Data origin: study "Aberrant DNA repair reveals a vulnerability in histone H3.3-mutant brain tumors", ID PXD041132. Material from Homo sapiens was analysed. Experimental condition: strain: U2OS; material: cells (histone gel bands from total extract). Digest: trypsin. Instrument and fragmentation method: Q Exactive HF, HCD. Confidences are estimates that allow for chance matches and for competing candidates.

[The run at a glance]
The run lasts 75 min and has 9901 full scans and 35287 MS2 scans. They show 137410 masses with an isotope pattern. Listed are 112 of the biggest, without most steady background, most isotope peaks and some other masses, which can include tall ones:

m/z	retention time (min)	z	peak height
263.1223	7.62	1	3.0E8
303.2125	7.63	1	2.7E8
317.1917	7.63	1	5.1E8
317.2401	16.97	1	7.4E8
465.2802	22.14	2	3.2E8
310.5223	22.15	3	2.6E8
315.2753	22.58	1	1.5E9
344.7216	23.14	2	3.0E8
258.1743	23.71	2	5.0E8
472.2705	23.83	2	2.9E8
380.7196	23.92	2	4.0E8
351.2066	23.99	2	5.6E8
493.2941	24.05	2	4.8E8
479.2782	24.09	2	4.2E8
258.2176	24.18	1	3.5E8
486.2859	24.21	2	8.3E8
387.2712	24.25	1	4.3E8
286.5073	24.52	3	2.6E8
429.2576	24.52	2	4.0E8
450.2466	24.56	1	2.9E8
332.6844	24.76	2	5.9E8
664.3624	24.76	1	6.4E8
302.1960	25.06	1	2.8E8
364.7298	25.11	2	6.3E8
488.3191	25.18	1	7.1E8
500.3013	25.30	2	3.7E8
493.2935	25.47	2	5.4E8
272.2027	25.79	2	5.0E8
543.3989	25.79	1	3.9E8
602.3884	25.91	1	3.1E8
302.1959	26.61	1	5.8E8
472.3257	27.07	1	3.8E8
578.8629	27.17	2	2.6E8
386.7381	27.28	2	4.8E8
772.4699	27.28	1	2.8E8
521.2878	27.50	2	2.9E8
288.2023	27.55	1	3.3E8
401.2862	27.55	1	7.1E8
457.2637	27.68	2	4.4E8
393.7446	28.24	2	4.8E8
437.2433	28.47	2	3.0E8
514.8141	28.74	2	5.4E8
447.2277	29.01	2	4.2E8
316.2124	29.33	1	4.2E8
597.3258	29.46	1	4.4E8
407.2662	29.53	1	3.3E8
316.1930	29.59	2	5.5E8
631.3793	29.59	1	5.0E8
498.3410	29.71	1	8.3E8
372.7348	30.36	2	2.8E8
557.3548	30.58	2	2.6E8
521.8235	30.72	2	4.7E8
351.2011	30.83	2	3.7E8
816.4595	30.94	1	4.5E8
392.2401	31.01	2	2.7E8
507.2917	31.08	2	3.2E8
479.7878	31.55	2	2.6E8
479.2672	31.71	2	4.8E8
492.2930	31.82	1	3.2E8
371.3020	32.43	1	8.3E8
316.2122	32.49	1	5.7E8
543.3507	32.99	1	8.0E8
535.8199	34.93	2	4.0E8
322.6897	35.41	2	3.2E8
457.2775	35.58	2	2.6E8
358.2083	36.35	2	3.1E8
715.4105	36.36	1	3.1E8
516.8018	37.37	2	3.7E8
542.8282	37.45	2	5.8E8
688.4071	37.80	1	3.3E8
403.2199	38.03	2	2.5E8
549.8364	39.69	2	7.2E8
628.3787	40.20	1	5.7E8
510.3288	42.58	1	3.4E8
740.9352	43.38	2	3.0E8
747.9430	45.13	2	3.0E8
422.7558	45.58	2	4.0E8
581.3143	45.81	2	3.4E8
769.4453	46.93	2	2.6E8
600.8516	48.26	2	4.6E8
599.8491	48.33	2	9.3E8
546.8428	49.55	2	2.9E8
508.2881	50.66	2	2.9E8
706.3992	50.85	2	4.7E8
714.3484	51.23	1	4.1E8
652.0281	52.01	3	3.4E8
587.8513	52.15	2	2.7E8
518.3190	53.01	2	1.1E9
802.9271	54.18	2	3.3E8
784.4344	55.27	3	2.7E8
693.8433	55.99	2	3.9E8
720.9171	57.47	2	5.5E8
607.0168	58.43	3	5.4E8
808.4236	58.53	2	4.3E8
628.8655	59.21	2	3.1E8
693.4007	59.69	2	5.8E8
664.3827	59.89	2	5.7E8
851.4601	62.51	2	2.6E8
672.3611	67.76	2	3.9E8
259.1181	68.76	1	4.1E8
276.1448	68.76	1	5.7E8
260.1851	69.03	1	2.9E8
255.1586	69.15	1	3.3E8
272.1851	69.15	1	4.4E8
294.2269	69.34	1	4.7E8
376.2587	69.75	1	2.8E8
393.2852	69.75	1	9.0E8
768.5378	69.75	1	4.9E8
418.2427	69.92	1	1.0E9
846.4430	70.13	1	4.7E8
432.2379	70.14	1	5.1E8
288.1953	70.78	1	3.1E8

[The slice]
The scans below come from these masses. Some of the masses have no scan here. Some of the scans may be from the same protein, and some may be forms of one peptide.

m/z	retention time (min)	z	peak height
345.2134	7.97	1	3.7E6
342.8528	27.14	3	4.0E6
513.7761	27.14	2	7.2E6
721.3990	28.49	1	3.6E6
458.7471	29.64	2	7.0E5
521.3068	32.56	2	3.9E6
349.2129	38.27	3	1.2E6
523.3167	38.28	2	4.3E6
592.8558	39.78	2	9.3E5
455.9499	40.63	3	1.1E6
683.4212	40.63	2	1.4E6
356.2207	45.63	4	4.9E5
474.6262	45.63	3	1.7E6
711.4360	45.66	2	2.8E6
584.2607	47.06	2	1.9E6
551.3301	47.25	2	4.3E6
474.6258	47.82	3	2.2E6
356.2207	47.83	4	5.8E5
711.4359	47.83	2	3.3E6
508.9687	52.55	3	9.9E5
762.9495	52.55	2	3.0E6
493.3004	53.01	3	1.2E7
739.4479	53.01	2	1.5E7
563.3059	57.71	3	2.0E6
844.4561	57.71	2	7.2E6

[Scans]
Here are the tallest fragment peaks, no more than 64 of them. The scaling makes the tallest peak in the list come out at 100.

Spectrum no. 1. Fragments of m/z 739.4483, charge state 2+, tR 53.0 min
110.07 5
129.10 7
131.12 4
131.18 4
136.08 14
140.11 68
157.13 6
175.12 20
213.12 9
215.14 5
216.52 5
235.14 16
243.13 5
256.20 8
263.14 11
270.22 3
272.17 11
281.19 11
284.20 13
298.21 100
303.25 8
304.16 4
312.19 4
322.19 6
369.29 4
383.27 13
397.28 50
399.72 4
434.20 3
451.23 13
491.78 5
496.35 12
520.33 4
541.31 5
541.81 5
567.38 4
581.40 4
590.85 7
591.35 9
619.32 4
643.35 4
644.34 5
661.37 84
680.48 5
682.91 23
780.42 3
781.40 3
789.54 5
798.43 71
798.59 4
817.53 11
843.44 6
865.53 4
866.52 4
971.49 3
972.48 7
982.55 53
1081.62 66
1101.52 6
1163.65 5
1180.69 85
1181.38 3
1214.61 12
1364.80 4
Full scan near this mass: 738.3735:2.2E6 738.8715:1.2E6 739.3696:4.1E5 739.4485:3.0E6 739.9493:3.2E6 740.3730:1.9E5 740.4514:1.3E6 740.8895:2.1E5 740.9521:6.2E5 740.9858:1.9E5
Proposed sequence: IK[Propionyl]VVK[Propionyl]HPIFER
Match confidence: fairly high, 90%
Protein: DnaJ homolog subfamily B member 11 (DNAJB11, Q9UBS4)
Annotated peaks:
110.07 5 imm(H)
129.10 7 ?
131.12 4 ?
131.18 4 ?
136.08 14 ?
140.11 68 ?
157.13 6 ?
175.12 20 y1
213.12 9 ?
215.14 5 ?
216.52 5 ?
235.14 16 ?
243.13 5 ?
256.20 8 int K[Propionyl]V-CO
263.14 11 ?
270.22 3 a2
272.17 11 ?
281.19 11 b2-NH3
284.20 13 int K[Propionyl]V
298.21 100 b2
303.25 8 ?
304.16 4 y2
312.19 4 ?
322.19 6 int K[Propionyl]H
369.29 4 a3
383.27 13 int K[Propionyl]VV
397.28 50 b3
399.72 4 y6^2
434.20 3 y3-NH3
451.23 13 y3
491.78 5 y7^2
496.35 12 b4
520.33 4 int VVK[Propionyl]H
541.31 5 y8^2
541.81 5 y8^2+i
567.38 4 ?
581.40 4 ?
590.85 7 y9^2
591.35 9 y9^2+i
619.32 4 ?
643.35 4 y5-H2O
644.34 5 y5-NH3
661.37 84 y5
680.48 5 b5
682.91 23 y10^2
780.42 3 y6-H2O
781.40 3 y6-NH3
789.54 5 a6
798.43 71 y6
798.59 4 ?
817.53 11 b6
843.44 6 ?
865.53 4 ?
866.52 4 ?
971.49 3 ?
972.48 7 ?
982.55 53 y7
1081.62 66 y8
1101.52 6 ?
1163.65 5 ?
1180.69 85 y9
1181.38 3 ?
1214.61 12 ?
1364.80 4 y10

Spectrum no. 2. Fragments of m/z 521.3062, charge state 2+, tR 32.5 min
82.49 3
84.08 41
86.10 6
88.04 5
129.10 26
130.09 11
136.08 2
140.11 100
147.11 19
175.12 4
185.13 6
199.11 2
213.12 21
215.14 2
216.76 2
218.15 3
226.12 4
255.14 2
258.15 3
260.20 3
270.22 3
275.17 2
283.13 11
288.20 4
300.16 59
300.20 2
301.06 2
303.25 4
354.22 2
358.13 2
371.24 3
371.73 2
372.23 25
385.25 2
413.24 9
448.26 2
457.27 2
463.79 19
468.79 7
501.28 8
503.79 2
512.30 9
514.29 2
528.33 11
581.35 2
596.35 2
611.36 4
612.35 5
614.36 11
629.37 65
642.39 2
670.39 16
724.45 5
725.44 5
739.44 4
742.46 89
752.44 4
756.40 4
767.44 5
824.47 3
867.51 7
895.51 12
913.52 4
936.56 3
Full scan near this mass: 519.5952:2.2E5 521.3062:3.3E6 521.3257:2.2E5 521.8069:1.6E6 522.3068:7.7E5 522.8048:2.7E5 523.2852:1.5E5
Proposed sequence: DK[Propionyl]ITRPGAK
Match confidence: fairly high, 90%
Protein: DnaJ homolog subfamily B member 11 (DNAJB11, Q9UBS4)
Annotated peaks:
82.49 3 ?
84.08 41 imm(K-NH3)
86.10 6 imm(L/I)
88.04 5 a1
129.10 26 y1-H2O
130.09 11 y1-NH3
136.08 2 ?
140.11 100 ?
147.11 19 y1
175.12 4 ?
185.13 6 ?
199.11 2 ?
213.12 21 ?
215.14 2 int IT
216.76 2 ?
218.15 3 y2
226.12 4 int PGA
255.14 2 ?
258.15 3 y3-NH3
260.20 3 ?
270.22 3 ?
275.17 2 y3
283.13 11 b2-NH3
288.20 4 ?
300.16 59 b2
300.20 2 ?
301.06 2 ?
303.25 4 ?
354.22 2 y4-H2O
358.13 2 ?
371.24 3 int ITR
371.73 2 y7^2
372.23 25 y4
385.25 2 a3
413.24 9 b3
448.26 2 ?
457.27 2 ?
463.79 19 y8^2
468.79 7 ?
501.28 8 ?
503.79 2 ?
512.30 9 precursor-H2O^2
514.29 2 b4
528.33 11 y5
581.35 2 ?
596.35 2 ?
611.36 4 y6-H2O
612.35 5 y6-NH3
614.36 11 ?
629.37 65 y6
642.39 2 a5
670.39 16 b5
724.45 5 y7-H2O
725.44 5 y7-NH3
739.44 4 ?
742.46 89 y7
752.44 4 ?
756.40 4 ?
767.44 5 b6
824.47 3 b7
867.51 7 a8
895.51 12 b8
913.52 4 ?
936.56 3 ?

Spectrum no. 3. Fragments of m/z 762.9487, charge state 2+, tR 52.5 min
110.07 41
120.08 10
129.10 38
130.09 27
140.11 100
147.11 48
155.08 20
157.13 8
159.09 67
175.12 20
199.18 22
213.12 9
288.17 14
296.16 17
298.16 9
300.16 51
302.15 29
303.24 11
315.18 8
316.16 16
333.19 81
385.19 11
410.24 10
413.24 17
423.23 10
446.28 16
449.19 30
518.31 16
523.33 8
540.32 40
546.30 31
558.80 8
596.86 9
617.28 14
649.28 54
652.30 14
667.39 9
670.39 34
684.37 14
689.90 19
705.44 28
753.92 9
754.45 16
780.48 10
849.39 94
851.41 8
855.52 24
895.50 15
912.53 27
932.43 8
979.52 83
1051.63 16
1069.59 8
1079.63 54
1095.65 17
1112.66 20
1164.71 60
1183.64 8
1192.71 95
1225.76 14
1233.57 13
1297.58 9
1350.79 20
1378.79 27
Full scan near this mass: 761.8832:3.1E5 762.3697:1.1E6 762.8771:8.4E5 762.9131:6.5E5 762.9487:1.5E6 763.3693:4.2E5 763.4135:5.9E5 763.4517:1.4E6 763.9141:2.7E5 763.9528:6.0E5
Compared with scan 2, the neutral mass is about 483.29 Da heavier. Shared peaks include that scan's b2, b3, b5, b8 and y1. Shifted by that mass, divided by the ion's charge: that scan's y4 to 855.52 (y7 here), y6 to 1112.66 (y9 here), y7 to 1225.76 (y10 here), y8^2 to 705.44 (y11^2 here).
Proposed sequence: DK[Propionyl]ITRPGAK[Propionyl]LWK
Match confidence: fairly high, 90%
Protein: DnaJ homolog subfamily B member 11 (DNAJB11, Q9UBS4)
Annotated peaks:
110.07 41 ?
120.08 10 ?
129.10 38 y1-H2O
130.09 27 y1-NH3
140.11 100 ?
147.11 48 y1
155.08 20 int PG
157.13 8 ?
159.09 67 imm(W)
175.12 20 ?
199.18 22 ?
213.12 9 ?
288.17 14 ?
296.16 17 ?
298.16 9 ?
300.16 51 b2
302.15 29 ?
303.24 11 ?
315.18 8 y2-H2O
316.16 16 y2-NH3
333.19 81 y2
385.19 11 ?
410.24 10 int PGAK[Propionyl]
413.24 17 b3
423.23 10 ?
446.28 16 y3
449.19 30 ?
518.31 16 ?
523.33 8 int PGAK[Propionyl]L
540.32 40 b9^2
546.30 31 ?
558.80 8 ?
596.86 9 b10^2
617.28 14 ?
649.28 54 ?
652.30 14 ?
667.39 9 ?
670.39 34 b5
684.37 14 ?
689.90 19 b11^2
705.44 28 y11^2
753.92 9 ?
754.45 16 precursor-NH3^2
780.48 10 ?
849.39 94 ?
851.41 8 ?
855.52 24 y7
895.50 15 b8
912.53 27 ?
932.43 8 ?
979.52 83 ?
1051.63 16 a9
1069.59 8 ?
1079.63 54 b9
1095.65 17 y9-NH3
1112.66 20 y9
1164.71 60 a10
1183.64 8 ?
1192.71 95 b10
1225.76 14 y10
1233.57 13 ?
1297.58 9 ?
1350.79 20 a11
1378.79 27 b11

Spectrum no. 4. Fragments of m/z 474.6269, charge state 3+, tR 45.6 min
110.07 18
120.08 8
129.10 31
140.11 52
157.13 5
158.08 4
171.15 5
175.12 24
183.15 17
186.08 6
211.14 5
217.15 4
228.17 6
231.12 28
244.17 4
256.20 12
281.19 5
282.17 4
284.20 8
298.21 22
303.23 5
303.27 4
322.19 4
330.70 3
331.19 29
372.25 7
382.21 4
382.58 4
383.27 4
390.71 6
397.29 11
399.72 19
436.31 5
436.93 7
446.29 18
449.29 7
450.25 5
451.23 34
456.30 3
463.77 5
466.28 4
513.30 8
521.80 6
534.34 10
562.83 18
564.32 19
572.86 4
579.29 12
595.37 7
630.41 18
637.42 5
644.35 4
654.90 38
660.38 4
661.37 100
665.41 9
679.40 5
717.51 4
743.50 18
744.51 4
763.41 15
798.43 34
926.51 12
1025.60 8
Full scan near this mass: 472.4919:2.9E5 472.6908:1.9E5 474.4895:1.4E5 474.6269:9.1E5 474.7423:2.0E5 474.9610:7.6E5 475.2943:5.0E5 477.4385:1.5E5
Relative to scan 1, the neutral mass is about 56.02 Da lighter. The peaks in common include scan 1's b2, b3, y1, y3, y5, y6 and y6^2. Shifted by that mass, divided by the ion's charge: scan 1's y7 to 926.51, y7^2 to 463.77, y8 to 1025.60, y8^2 to 513.30, y9^2 to 562.83.
Proposed sequence: IK[Propionyl]VVKHPIFER
Match confidence: fairly high, 90%
Protein: DnaJ homolog subfamily B member 11 (DNAJB11, Q9UBS4)
Annotated peaks:
110.07 18 imm(H)
120.08 8 imm(F)
129.10 31 ?
140.11 52 ?
157.13 5 ?
158.08 4 ?
171.15 5 ?
175.12 24 y1
183.15 17 int PI-CO
186.08 6 ?
211.14 5 int PI
217.15 4 ?
228.17 6 int VK
231.12 28 ?
244.17 4 ?
256.20 12 int K[Propionyl]V-CO
281.19 5 b2-NH3
282.17 4 ?
284.20 8 int K[Propionyl]V
298.21 22 b2
303.23 5 ?
303.27 4 ?
322.19 4 ?
330.70 3 ?
331.19 29 y5^2
372.25 7 b6-H2O^2
382.21 4 ?
382.58 4 ?
383.27 4 int K[Propionyl]VV
390.71 6 y6-H2O^2
397.29 11 b3
399.72 19 y6^2
436.31 5 ?
436.93 7 y10^3
446.29 18 ?
449.29 7 ?
450.25 5 ?
451.23 34 y3
456.30 3 ?
463.77 5 y7^2
466.28 4 ?
513.30 8 y8^2
521.80 6 ?
534.34 10 ?
562.83 18 y9^2
564.32 19 y4
572.86 4 ?
579.29 12 ?
595.37 7 ?
630.41 18 ?
637.42 5 ?
644.35 4 ?
654.90 38 y10^2
660.38 4 ?
661.37 100 y5
665.41 9 ?
679.40 5 ?
717.51 4 ?
743.50 18 b6-H2O
744.51 4 ?
763.41 15 ?
798.43 34 y6
926.51 12 y7
1025.60 8 y8

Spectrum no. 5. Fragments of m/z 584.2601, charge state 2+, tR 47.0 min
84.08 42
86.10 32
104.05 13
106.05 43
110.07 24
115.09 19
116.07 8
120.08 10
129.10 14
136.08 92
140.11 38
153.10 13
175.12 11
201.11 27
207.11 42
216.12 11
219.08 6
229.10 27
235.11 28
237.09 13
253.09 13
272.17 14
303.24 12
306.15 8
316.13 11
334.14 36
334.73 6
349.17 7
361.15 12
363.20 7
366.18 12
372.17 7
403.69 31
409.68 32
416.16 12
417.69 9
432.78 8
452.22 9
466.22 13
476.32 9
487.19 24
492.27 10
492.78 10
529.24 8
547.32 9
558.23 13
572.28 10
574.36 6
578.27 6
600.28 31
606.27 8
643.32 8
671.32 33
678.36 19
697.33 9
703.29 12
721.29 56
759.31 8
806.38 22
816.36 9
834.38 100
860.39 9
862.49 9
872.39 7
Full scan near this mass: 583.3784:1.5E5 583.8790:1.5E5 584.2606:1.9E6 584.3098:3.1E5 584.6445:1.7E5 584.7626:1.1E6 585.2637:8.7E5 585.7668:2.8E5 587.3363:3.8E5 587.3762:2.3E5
Proposed sequence: YAAYHDLPMS
Match confidence: high, 99%
Protein: Deoxyribose-phosphate aldolase (DERA, Q9Y315)
Annotated peaks:
84.08 42 ?
86.10 32 imm(L/I)
104.05 13 imm(M)
106.05 43 y1
110.07 24 imm(H)
115.09 19 ?
116.07 8 ?
120.08 10 ?
129.10 14 ?
136.08 92 imm(Y)
140.11 38 ?
153.10 13 ?
175.12 11 ?
201.11 27 int PM-CO
207.11 42 a2
216.12 11 ?
219.08 6 y2-H2O
229.10 27 int PM
235.11 28 b2
237.09 13 y2
253.09 13 int HD
272.17 14 ?
303.24 12 ?
306.15 8 b3
316.13 11 y3-H2O
334.14 36 y3
334.73 6 ?
349.17 7 ?
361.15 12 b6^2
363.20 7 ?
366.18 12 int HDL
372.17 7 int AYH
403.69 31 ?
409.68 32 ?
416.16 12 int YHD
417.69 9 b7^2
432.78 8 ?
452.22 9 ?
466.22 13 b8^2
476.32 9 ?
487.19 24 int AYHD
492.27 10 ?
492.78 10 ?
529.24 8 int YHDL
547.32 9 ?
558.23 13 ?
572.28 10 ?
574.36 6 ?
578.27 6 a5
600.28 31 ?
606.27 8 b5
643.32 8 ?
671.32 33 ?
678.36 19 ?
697.33 9 ?
703.29 12 b6-H2O
721.29 56 b6
759.31 8 ?
806.38 22 a7
816.36 9 b7-H2O
834.38 100 b7
860.39 9 ?
862.49 9 ?
872.39 7 ?

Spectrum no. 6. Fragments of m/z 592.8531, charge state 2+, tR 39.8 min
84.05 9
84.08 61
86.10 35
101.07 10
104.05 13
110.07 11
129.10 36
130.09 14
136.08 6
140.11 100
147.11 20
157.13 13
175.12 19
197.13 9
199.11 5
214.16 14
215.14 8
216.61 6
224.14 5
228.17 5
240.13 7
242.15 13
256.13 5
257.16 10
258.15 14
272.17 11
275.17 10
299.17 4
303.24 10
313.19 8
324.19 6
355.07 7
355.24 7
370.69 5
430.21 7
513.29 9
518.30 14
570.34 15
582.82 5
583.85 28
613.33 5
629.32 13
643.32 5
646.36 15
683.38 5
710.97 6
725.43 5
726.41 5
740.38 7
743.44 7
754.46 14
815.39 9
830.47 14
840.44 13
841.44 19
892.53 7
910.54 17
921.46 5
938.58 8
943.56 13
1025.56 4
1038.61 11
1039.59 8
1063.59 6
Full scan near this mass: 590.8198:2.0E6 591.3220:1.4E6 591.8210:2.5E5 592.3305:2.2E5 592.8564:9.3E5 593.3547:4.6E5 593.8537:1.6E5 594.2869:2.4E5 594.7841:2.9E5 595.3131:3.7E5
Proposed sequence: QLLK[Propionyl]QGSVQK
Match confidence: fairly high, 90%
Protein: DnaJ homolog subfamily B member 11 (DNAJB11, Q9UBS4)
Annotated peaks:
84.05 9 imm(Q-NH3)
84.08 61 imm(K-NH3)
86.10 35 imm(L/I)
101.07 10 a1
104.05 13 ?
110.07 11 ?
129.10 36 y1-H2O
130.09 14 y1-NH3
136.08 6 ?
140.11 100 ?
147.11 20 y1
157.13 13 ?
175.12 19 ?
197.13 9 ?
199.11 5 ?
214.16 14 a2
215.14 8 ?
216.61 6 ?
224.14 5 b2-H2O
228.17 5 ?
240.13 7 ?
242.15 13 b2
256.13 5 ?
257.16 10 y2-H2O
258.15 14 y2-NH3
272.17 11 ?
275.17 10 y2
299.17 4 ?
303.24 10 ?
313.19 8 ?
324.19 6 ?
355.07 7 ?
355.24 7 b3
370.69 5 ?
430.21 7 ?
513.29 9 ?
518.30 14 y5
570.34 15 ?
582.82 5 ?
583.85 28 precursor-H2O^2
613.33 5 ?
629.32 13 y6-NH3
643.32 5 ?
646.36 15 y6
683.38 5 ?
710.97 6 ?
725.43 5 ?
726.41 5 ?
740.38 7 ?
743.44 7 ?
754.46 14 ?
815.39 9 ?
830.47 14 y7
840.44 13 ?
841.44 19 ?
892.53 7 b8-H2O
910.54 17 b8
921.46 5 ?
938.58 8 ?
943.56 13 y8
1025.56 4 ?
1038.61 11 b9
1039.59 8 ?
1063.59 6 ?

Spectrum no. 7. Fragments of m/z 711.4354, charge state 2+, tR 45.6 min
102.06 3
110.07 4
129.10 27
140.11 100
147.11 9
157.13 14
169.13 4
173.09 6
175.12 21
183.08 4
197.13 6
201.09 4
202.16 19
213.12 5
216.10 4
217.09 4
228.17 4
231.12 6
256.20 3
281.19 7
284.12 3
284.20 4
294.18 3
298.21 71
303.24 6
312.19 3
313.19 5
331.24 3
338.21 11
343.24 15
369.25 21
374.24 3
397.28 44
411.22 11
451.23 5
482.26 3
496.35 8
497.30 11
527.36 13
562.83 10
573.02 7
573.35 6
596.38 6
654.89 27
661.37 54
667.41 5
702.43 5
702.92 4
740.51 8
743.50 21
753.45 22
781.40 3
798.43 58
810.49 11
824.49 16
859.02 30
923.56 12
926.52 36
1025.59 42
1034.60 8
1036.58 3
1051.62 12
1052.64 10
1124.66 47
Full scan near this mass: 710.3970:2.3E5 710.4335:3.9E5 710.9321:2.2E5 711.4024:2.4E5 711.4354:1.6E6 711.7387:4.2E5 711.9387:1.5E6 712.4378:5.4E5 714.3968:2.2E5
Same neutral mass as scan 4, in a different charge state and at about the same time. The peaks in common include that scan's y1, y3, y5, y6, y7, y8, y9^2 and y10^2.
Proposed sequence: IK[Propionyl]VVKHPIFER
Match confidence: fairly high, 90%
Protein: DnaJ homolog subfamily B member 11 (DNAJB11, Q9UBS4)
Annotated peaks:
102.06 3 imm(E)
110.07 4 imm(H)
129.10 27 ?
140.11 100 ?
147.11 9 ?
157.13 14 ?
169.13 4 ?
173.09 6 ?
175.12 21 y1
183.08 4 ?
197.13 6 ?
201.09 4 ?
202.16 19 ?
213.12 5 ?
216.10 4 ?
217.09 4 ?
228.17 4 int VK
231.12 6 ?
256.20 3 int K[Propionyl]V-CO
281.19 7 b2-NH3
284.12 3 ?
284.20 4 int K[Propionyl]V
294.18 3 ?
298.21 71 b2
303.24 6 ?
312.19 3 ?
313.19 5 ?
331.24 3 ?
338.21 11 ?
343.24 15 ?
369.25 21 ?
374.24 3 ?
397.28 44 b3
411.22 11 ?
451.23 5 y3
482.26 3 ?
496.35 8 b4
497.30 11 ?
527.36 13 ?
562.83 10 y9^2
573.02 7 ?
573.35 6 ?
596.38 6 ?
654.89 27 y10^2
661.37 54 y5
667.41 5 ?
702.43 5 precursor-H2O^2
702.92 4 precursor-NH3^2
740.51 8 ?
743.50 21 b6-H2O
753.45 22 ?
781.40 3 y6-NH3
798.43 58 y6
810.49 11 ?
824.49 16 ?
859.02 30 ?
923.56 12 ?
926.52 36 y7
1025.59 42 y8
1034.60 8 ?
1036.58 3 ?
1051.62 12 ?
1052.64 10 ?
1124.66 47 y9

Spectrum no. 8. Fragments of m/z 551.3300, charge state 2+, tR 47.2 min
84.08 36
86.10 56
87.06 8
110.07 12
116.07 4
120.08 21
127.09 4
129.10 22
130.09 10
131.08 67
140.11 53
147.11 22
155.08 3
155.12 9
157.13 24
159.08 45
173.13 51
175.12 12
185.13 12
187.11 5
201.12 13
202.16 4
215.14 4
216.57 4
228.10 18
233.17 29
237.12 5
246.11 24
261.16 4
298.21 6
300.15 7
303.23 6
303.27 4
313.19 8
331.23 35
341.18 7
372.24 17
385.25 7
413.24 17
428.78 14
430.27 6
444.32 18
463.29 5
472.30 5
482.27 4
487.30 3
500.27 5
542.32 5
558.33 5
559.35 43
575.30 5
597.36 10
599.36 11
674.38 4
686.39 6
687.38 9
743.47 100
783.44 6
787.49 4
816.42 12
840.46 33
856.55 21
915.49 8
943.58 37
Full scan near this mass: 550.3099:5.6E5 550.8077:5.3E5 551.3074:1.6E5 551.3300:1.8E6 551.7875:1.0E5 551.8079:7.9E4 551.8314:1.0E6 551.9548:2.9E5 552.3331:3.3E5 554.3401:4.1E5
Proposed sequence: SASIK[Propionyl]DIK[Propionyl]K
Match confidence: fairly high, 90%
Protein: DnaJ homolog subfamily B member 11 (DNAJB11, Q9UBS4)
Annotated peaks:
84.08 36 imm(K-NH3)
86.10 56 imm(L/I)
87.06 8 ?
110.07 12 ?
116.07 4 ?
120.08 21 ?
127.09 4 ?
129.10 22 y1-H2O
130.09 10 y1-NH3
131.08 67 a2
140.11 53 ?
147.11 22 y1
155.08 3 ?
155.12 9 ?
157.13 24 ?
159.08 45 b2
173.13 51 int SI-CO
175.12 12 ?
185.13 12 ?
187.11 5 ?
201.12 13 int SI
202.16 4 ?
215.14 4 ?
216.57 4 ?
228.10 18 b3-H2O
233.17 29 ?
237.12 5 ?
246.11 24 b3
261.16 4 ?
298.21 6 int IK[Propionyl]
300.15 7 int K[Propionyl]D
303.23 6 ?
303.27 4 ?
313.19 8 ?
331.23 35 y2
341.18 7 b4-H2O
372.24 17 y5^2
385.25 7 int SIK[Propionyl]
413.24 17 int IK[Propionyl]D
428.78 14 y6^2
430.27 6 ?
444.32 18 y3
463.29 5 y7-H2O^2
472.30 5 y7^2
482.27 4 ?
487.30 3 ?
500.27 5 int SIK[Propionyl]D
542.32 5 precursor-H2O^2
558.33 5 ?
559.35 43 y4
575.30 5 ?
597.36 10 int K[Propionyl]DIK[Propionyl]
599.36 11 ?
674.38 4 ?
686.39 6 ?
687.38 9 ?
743.47 100 y5
783.44 6 ?
787.49 4 ?
816.42 12 ?
840.46 33 ?
856.55 21 y6
915.49 8 ?
943.58 37 y7

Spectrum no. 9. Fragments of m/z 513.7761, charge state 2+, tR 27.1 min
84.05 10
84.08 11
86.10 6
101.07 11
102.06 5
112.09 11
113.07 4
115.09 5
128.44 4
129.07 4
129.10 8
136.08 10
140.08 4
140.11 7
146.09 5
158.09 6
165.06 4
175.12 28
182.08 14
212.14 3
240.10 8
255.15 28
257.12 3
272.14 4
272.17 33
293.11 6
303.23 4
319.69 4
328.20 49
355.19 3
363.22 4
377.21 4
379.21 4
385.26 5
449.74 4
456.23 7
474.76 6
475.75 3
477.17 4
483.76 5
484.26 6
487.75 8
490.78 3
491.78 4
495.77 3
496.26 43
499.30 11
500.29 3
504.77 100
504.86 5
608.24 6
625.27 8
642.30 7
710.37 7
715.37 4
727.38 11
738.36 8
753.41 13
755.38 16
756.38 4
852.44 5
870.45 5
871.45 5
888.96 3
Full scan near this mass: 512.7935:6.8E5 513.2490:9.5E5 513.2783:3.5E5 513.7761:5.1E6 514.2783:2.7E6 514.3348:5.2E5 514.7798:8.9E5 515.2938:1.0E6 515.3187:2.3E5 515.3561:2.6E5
Proposed sequence: QQDRNIPR
Match confidence: high, 99%
Protein: DnaJ homolog subfamily B member 11 (DNAJB11, Q9UBS4)
Annotated peaks:
84.05 10 imm(Q-NH3)
84.08 11 ?
86.10 6 imm(L/I)
101.07 11 a1
102.06 5 ?
112.09 11 imm(R-NH3)
113.07 4 ?
115.09 5 ?
128.44 4 ?
129.07 4 ?
129.10 8 ?
136.08 10 ?
140.08 4 ?
140.11 7 ?
146.09 5 ?
158.09 6 y1-NH3
165.06 4 ?
175.12 28 y1
182.08 14 ?
212.14 3 ?
240.10 8 b2-NH3
255.15 28 y2-NH3
257.12 3 b2
272.14 4 ?
272.17 33 y2
293.11 6 ?
303.23 4 ?
319.69 4 y5-NH3^2
328.20 49 y5^2
355.19 3 ?
363.22 4 ?
377.21 4 y6-NH3^2
379.21 4 ?
385.26 5 y3
449.74 4 y7^2
456.23 7 ?
474.76 6 ?
475.75 3 ?
477.17 4 ?
483.76 5 ?
484.26 6 ?
487.75 8 ?
490.78 3 ?
491.78 4 ?
495.77 3 ?
496.26 43 ?
499.30 11 y4
500.29 3 ?
504.77 100 precursor-H2O^2
504.86 5 ?
608.24 6 ?
625.27 8 b5-NH3
642.30 7 b5
710.37 7 ?
715.37 4 ?
727.38 11 a6
738.36 8 b6-NH3
753.41 13 y6-NH3
755.38 16 b6
756.38 4 ?
852.44 5 b7
870.45 5 ?
871.45 5 ?
888.96 3 ?

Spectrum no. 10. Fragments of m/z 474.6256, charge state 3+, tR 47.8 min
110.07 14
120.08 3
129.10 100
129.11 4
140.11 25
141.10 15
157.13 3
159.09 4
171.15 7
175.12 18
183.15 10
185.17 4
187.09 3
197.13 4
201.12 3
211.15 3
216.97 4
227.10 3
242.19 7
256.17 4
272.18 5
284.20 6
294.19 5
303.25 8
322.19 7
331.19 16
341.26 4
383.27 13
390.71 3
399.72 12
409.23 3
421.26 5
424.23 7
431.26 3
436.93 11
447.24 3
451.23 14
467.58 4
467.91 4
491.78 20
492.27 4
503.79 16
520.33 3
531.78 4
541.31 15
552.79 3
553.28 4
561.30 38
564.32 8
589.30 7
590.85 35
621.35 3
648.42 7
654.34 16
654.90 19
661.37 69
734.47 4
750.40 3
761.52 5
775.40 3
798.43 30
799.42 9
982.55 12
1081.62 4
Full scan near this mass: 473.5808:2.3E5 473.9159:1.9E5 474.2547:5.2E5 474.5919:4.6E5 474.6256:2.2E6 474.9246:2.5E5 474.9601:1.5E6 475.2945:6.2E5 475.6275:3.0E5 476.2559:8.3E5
The same neutral mass as scan 7, in a different charge state, but 2 min later. A modification may sit on another residue here, which would move the fragments between the two sites. Recurring here: that scan's y1, y3, y5, y6 and y10^2.
Proposed sequence: IKVVK[Propionyl]HPIFER
Match confidence: fairly high, 90%
Protein: DnaJ homolog subfamily B member 11 (DNAJB11, Q9UBS4)
Annotated peaks:
110.07 14 imm(H)
120.08 3 imm(F)
129.10 100 ?
129.11 4 imm(R)
140.11 25 ?
141.10 15 ?
157.13 3 ?
159.09 4 ?
171.15 7 ?
175.12 18 y1
183.15 10 int PI-CO
185.17 4 ?
187.09 3 ?
197.13 4 ?
201.12 3 ?
211.15 3 int PI
216.97 4 ?
227.10 3 ?
242.19 7 b2
256.17 4 ?
272.18 5 ?
284.20 6 int VK[Propionyl]
294.19 5 int K[Propionyl]H-CO
303.25 8 ?
322.19 7 int K[Propionyl]H
331.19 16 y5^2
341.26 4 b3
383.27 13 int VVK[Propionyl]
390.71 3 y6-H2O^2
399.72 12 y6^2
409.23 3 ?
421.26 5 int VK[Propionyl]H
424.23 7 ?
431.26 3 ?
436.93 11 y10^3
447.24 3 ?
451.23 14 y3
467.58 4 ?
467.91 4 ?
491.78 20 y7^2
492.27 4 ?
503.79 16 ?
520.33 3 int VVK[Propionyl]H
531.78 4 ?
541.31 15 y8^2
552.79 3 ?
553.28 4 ?
561.30 38 ?
564.32 8 y4
589.30 7 ?
590.85 35 y9^2
621.35 3 ?
648.42 7 ?
654.34 16 ?
654.90 19 y10^2
661.37 69 y5
734.47 4 ?
750.40 3 ?
761.52 5 b6
775.40 3 ?
798.43 30 y6
799.42 9 ?
982.55 12 y7
1081.62 4 y8

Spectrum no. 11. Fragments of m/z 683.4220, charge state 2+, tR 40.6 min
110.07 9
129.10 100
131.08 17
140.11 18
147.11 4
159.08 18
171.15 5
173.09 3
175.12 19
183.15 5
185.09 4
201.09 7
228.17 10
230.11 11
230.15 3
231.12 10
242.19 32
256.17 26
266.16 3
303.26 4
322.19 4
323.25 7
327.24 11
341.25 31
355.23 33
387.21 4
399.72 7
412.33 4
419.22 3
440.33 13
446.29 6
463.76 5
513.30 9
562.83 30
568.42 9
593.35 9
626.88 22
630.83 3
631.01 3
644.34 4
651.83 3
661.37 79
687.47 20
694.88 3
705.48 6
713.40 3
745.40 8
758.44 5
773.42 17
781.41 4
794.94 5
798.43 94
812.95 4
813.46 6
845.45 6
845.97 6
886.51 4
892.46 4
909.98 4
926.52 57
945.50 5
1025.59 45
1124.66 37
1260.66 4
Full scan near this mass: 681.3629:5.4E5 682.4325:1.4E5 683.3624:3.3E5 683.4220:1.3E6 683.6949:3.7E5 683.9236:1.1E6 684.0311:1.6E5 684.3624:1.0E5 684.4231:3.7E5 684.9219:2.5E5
Against scan 10, this peptide measures about 56.03 Da lighter. Recurring here: that scan's b2, b3, y1, y5, y6 and y6^2. Shifted by that mass, divided by the ion's charge: that scan's b6 to 705.48, y7 to 926.52, y7^2 to 463.76, y8 to 1025.59, y8^2 to 513.30.
Proposed sequence: IKVVKHPIFER
Match confidence: high, 98%
Protein: DnaJ homolog subfamily B member 11 (DNAJB11, Q9UBS4)
Annotated peaks:
110.07 9 imm(H)
129.10 100 ?
131.08 17 ?
140.11 18 ?
147.11 4 ?
159.08 18 ?
171.15 5 ?
173.09 3 ?
175.12 19 y1
183.15 5 ?
185.09 4 ?
201.09 7 ?
228.17 10 int KV
230.11 11 ?
230.15 3 ?
231.12 10 ?
242.19 32 b2
256.17 26 ?
266.16 3 int KH
303.26 4 ?
322.19 4 ?
323.25 7 b3-H2O
327.24 11 int KVV
341.25 31 b3
355.23 33 ?
387.21 4 ?
399.72 7 y6^2
412.33 4 a4
419.22 3 ?
440.33 13 b4
446.29 6 ?
463.76 5 y7^2
513.30 9 y8^2
562.83 30 y9^2
568.42 9 b5
593.35 9 ?
626.88 22 y10^2
630.83 3 ?
631.01 3 ?
644.34 4 y5-NH3
651.83 3 ?
661.37 79 y5
687.47 20 b6-H2O
694.88 3 ?
705.48 6 b6
713.40 3 ?
745.40 8 ?
758.44 5 ?
773.42 17 ?
781.41 4 y6-NH3
794.94 5 ?
798.43 94 y6
812.95 4 ?
813.46 6 ?
845.45 6 ?
845.97 6 ?
886.51 4 ?
892.46 4 ?
909.98 4 ?
926.52 57 y7
945.50 5 ?
1025.59 45 y8
1124.66 37 y9
1260.66 4 ?

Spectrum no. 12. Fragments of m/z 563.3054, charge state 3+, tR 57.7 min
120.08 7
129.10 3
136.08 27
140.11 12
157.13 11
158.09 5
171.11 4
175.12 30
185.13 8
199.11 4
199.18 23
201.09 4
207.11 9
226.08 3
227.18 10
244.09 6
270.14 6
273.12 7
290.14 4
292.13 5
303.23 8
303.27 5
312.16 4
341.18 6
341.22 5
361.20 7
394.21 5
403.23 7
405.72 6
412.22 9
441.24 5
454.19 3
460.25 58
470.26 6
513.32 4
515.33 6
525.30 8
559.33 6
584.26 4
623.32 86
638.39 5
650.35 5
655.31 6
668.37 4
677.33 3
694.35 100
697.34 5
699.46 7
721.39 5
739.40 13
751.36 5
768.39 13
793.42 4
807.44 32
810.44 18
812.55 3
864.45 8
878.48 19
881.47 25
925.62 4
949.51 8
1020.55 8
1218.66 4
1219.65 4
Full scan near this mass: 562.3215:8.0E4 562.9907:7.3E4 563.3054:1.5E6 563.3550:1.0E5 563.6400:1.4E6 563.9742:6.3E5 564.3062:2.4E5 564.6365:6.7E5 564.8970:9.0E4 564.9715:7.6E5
Proposed sequence: IINEPTAAAIAYGLDR
Match confidence: high, 99%
Protein: Heat shock 70 kDa protein 1A (HSPA1A, P0DMV8) (or a close relative)
Annotated peaks:
120.08 7 ?
129.10 3 ?
136.08 27 imm(Y)
140.11 12 ?
157.13 11 int AI-CO
158.09 5 y1-NH3
171.11 4 int GL
175.12 30 y1
185.13 8 int AI
199.11 4 int PT
199.18 23 a2
201.09 4 ?
207.11 9 ?
226.08 3 int NE-H2O
227.18 10 b2
244.09 6 int NE
270.14 6 int PTA
273.12 7 y2-NH3
290.14 4 y2
292.13 5 int AYG
303.23 8 ?
303.27 5 ?
312.16 4 y5^2
341.18 6 int PTAA
341.22 5 b3
361.20 7 ?
394.21 5 ?
403.23 7 y3
405.72 6 ?
412.22 9 int PTAAA
441.24 5 ?
454.19 3 ?
460.25 58 y4
470.26 6 b4
513.32 4 ?
515.33 6 ?
525.30 8 int PTAAAI
559.33 6 ?
584.26 4 ?
623.32 86 y5
638.39 5 ?
650.35 5 b6-H2O
655.31 6 ?
668.37 4 b6
677.33 3 y6-NH3
694.35 100 y6
697.34 5 ?
699.46 7 ?
721.39 5 b7-H2O
739.40 13 b7
751.36 5 ?
768.39 13 ?
793.42 4 b8-NH3
807.44 32 y7
810.44 18 b8
812.55 3 ?
864.45 8 b9-NH3
878.48 19 y8
881.47 25 b9
925.62 4 ?
949.51 8 y9
1020.55 8 y10
1218.66 4 y12
1219.65 4 y12+i

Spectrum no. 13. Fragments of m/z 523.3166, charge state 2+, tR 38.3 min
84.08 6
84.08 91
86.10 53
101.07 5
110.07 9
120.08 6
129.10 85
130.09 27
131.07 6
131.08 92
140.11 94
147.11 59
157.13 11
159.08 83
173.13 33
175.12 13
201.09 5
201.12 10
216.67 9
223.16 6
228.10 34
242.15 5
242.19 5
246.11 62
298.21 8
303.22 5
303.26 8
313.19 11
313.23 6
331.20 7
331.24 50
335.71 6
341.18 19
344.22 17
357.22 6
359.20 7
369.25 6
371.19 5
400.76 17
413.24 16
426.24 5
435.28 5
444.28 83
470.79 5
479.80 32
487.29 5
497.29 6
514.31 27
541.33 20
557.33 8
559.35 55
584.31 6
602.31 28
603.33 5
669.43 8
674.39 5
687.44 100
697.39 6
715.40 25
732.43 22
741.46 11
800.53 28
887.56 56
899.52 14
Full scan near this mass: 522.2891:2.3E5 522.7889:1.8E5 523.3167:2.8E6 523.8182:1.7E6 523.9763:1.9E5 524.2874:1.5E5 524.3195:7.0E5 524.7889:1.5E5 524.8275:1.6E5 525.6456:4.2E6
Against scan 8, this peptide measures about 56.03 Da lighter. The peaks in common include scan 8's b2, b3, y1, y2 and y4. Moved by the same mass, divided by the ion's charge: scan 8's y5 to 687.44, y5^2 to 344.22, y6 to 800.53, y6^2 to 400.76, y7 to 887.56.
Proposed sequence: SASIKDIK[Propionyl]K
Match confidence: fairly high, 90%
Protein: DnaJ homolog subfamily B member 11 (DNAJB11, Q9UBS4)
Annotated peaks:
84.08 6 ?
84.08 91 imm(K-NH3)
86.10 53 imm(L/I)
101.07 5 ?
110.07 9 ?
120.08 6 ?
129.10 85 y1-H2O
130.09 27 y1-NH3
131.07 6 ?
131.08 92 a2
140.11 94 ?
147.11 59 y1
157.13 11 ?
159.08 83 b2
173.13 33 int SI-CO
175.12 13 ?
201.09 5 ?
201.12 10 int SI
216.67 9 ?
223.16 6 ?
228.10 34 b3-H2O
242.15 5 ?
242.19 5 int IK
246.11 62 b3
298.21 8 int IK[Propionyl]
303.22 5 ?
303.26 8 ?
313.19 11 ?
313.23 6 y2-H2O
331.20 7 a4
331.24 50 y2
335.71 6 y5-NH3^2
341.18 19 b4-H2O
344.22 17 y5^2
357.22 6 int IKD
359.20 7 b4
369.25 6 ?
371.19 5 ?
400.76 17 y6^2
413.24 16 int DIK[Propionyl]
426.24 5 ?
435.28 5 y7-H2O^2
444.28 83 ?
470.79 5 y8-H2O^2
479.80 32 y8^2
487.29 5 b5
497.29 6 ?
514.31 27 precursor-H2O^2
541.33 20 y4-H2O
557.33 8 ?
559.35 55 y4
584.31 6 b6-H2O
602.31 28 b6
603.33 5 ?
669.43 8 y5-H2O
674.39 5 ?
687.44 100 y5
697.39 6 b7-H2O
715.40 25 b7
732.43 22 ?
741.46 11 ?
800.53 28 y6
887.56 56 y7
899.52 14 b8

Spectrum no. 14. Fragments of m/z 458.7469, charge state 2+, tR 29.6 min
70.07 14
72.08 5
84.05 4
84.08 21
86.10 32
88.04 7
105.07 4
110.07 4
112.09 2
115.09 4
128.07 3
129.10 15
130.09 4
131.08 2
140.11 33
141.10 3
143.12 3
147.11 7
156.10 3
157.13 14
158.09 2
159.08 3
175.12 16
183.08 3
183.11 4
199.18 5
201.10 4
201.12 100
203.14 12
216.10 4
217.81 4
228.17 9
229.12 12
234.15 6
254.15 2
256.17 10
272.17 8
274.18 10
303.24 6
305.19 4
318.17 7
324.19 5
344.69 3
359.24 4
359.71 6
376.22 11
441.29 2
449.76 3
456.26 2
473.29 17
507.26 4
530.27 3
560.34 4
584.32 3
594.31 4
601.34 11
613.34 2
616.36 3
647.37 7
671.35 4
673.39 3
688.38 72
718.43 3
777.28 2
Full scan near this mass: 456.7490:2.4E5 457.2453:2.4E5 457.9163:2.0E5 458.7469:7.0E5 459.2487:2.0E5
Proposed sequence: DISQNK[Propionyl]R
Match confidence: fairly high, 90%
Protein: Heat shock 70 kDa protein 1A (HSPA1A, P0DMV8) (or a close relative)
Annotated peaks:
70.07 14 ?
72.08 5 ?
84.05 4 imm(Q-NH3)
84.08 21 ?
86.10 32 imm(L/I)
88.04 7 a1
105.07 4 ?
110.07 4 ?
112.09 2 imm(R-NH3)
115.09 4 ?
128.07 3 ?
129.10 15 ?
130.09 4 ?
131.08 2 ?
140.11 33 ?
141.10 3 ?
143.12 3 ?
147.11 7 ?
156.10 3 ?
157.13 14 ?
158.09 2 y1-NH3
159.08 3 ?
175.12 16 y1
183.08 3 ?
183.11 4 ?
199.18 5 ?
201.10 4 ?
201.12 100 a2
203.14 12 ?
216.10 4 int SQ
217.81 4 ?
228.17 9 ?
229.12 12 b2
234.15 6 ?
254.15 2 ?
256.17 10 ?
272.17 8 ?
274.18 10 ?
303.24 6 ?
305.19 4 ?
318.17 7 ?
324.19 5 ?
344.69 3 y5^2
359.24 4 y2
359.71 6 ?
376.22 11 ?
441.29 2 ?
449.76 3 ?
456.26 2 y3-NH3
473.29 17 y3
507.26 4 ?
530.27 3 ?
560.34 4 ?
584.32 3 y4-NH3
594.31 4 ?
601.34 11 y4
613.34 2 ?
616.36 3 ?
647.37 7 ?
671.35 4 y5-NH3
673.39 3 ?
688.38 72 y5
718.43 3 ?
777.28 2 ?

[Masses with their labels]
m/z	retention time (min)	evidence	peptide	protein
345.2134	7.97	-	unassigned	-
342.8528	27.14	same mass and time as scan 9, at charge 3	QQDRNIPR	DNAJB11
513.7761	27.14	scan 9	QQDRNIPR	DNAJB11
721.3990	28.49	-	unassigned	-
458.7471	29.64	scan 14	DISQNK[Propionyl]R	HSPA1A (or a close relative)
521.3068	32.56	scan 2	DK[Propionyl]ITRPGAK	DNAJB11
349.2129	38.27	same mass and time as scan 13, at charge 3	SASIKDIK[Propionyl]K	DNAJB11
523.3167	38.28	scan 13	SASIKDIK[Propionyl]K	DNAJB11
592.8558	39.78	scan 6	QLLK[Propionyl]QGSVQK	DNAJB11
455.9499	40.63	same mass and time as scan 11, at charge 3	IKVVKHPIFER	DNAJB11
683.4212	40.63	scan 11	IKVVKHPIFER	DNAJB11
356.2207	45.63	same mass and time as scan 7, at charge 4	IK[Propionyl]VVKHPIFER	DNAJB11
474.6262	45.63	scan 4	IK[Propionyl]VVKHPIFER	DNAJB11
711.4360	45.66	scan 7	IK[Propionyl]VVKHPIFER	DNAJB11
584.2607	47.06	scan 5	YAAYHDLPMS	DERA
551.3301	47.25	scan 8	SASIK[Propionyl]DIK[Propionyl]K	DNAJB11
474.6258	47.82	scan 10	IKVVK[Propionyl]HPIFER	DNAJB11
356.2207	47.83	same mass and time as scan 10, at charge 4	IKVVK[Propionyl]HPIFER	DNAJB11
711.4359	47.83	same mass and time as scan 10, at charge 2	IKVVK[Propionyl]HPIFER	DNAJB11
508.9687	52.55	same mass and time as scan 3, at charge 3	DK[Propionyl]ITRPGAK[Propionyl]LWK	DNAJB11
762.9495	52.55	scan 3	DK[Propionyl]ITRPGAK[Propionyl]LWK	DNAJB11
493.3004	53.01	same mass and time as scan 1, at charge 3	IK[Propionyl]VVK[Propionyl]HPIFER	DNAJB11
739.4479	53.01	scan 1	IK[Propionyl]VVK[Propionyl]HPIFER	DNAJB11
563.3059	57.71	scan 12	IINEPTAAAIAYGLDR	HSPA1A (or a close relative)
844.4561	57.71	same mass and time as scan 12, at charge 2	IINEPTAAAIAYGLDR	HSPA1A (or a close relative)

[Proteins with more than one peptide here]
- Scans 1, 2, 3, 4, 6, 7, 8, 9, 10, 11 and 13: 6 peptides of DnaJ homolog subfamily B member 11 (DNAJB11, Q9UBS4). These scans cover residues 35-43, 123-130, 243-253, 290-301 and 341-350 of its 358 residues.
- Scans 12 and 14: 2 peptides of Heat shock 70 kDa protein 1A (HSPA1A, P0DMV8). These scans cover residues 172-187 and 252-258 of its 641 residues. Each could also come from a close relative.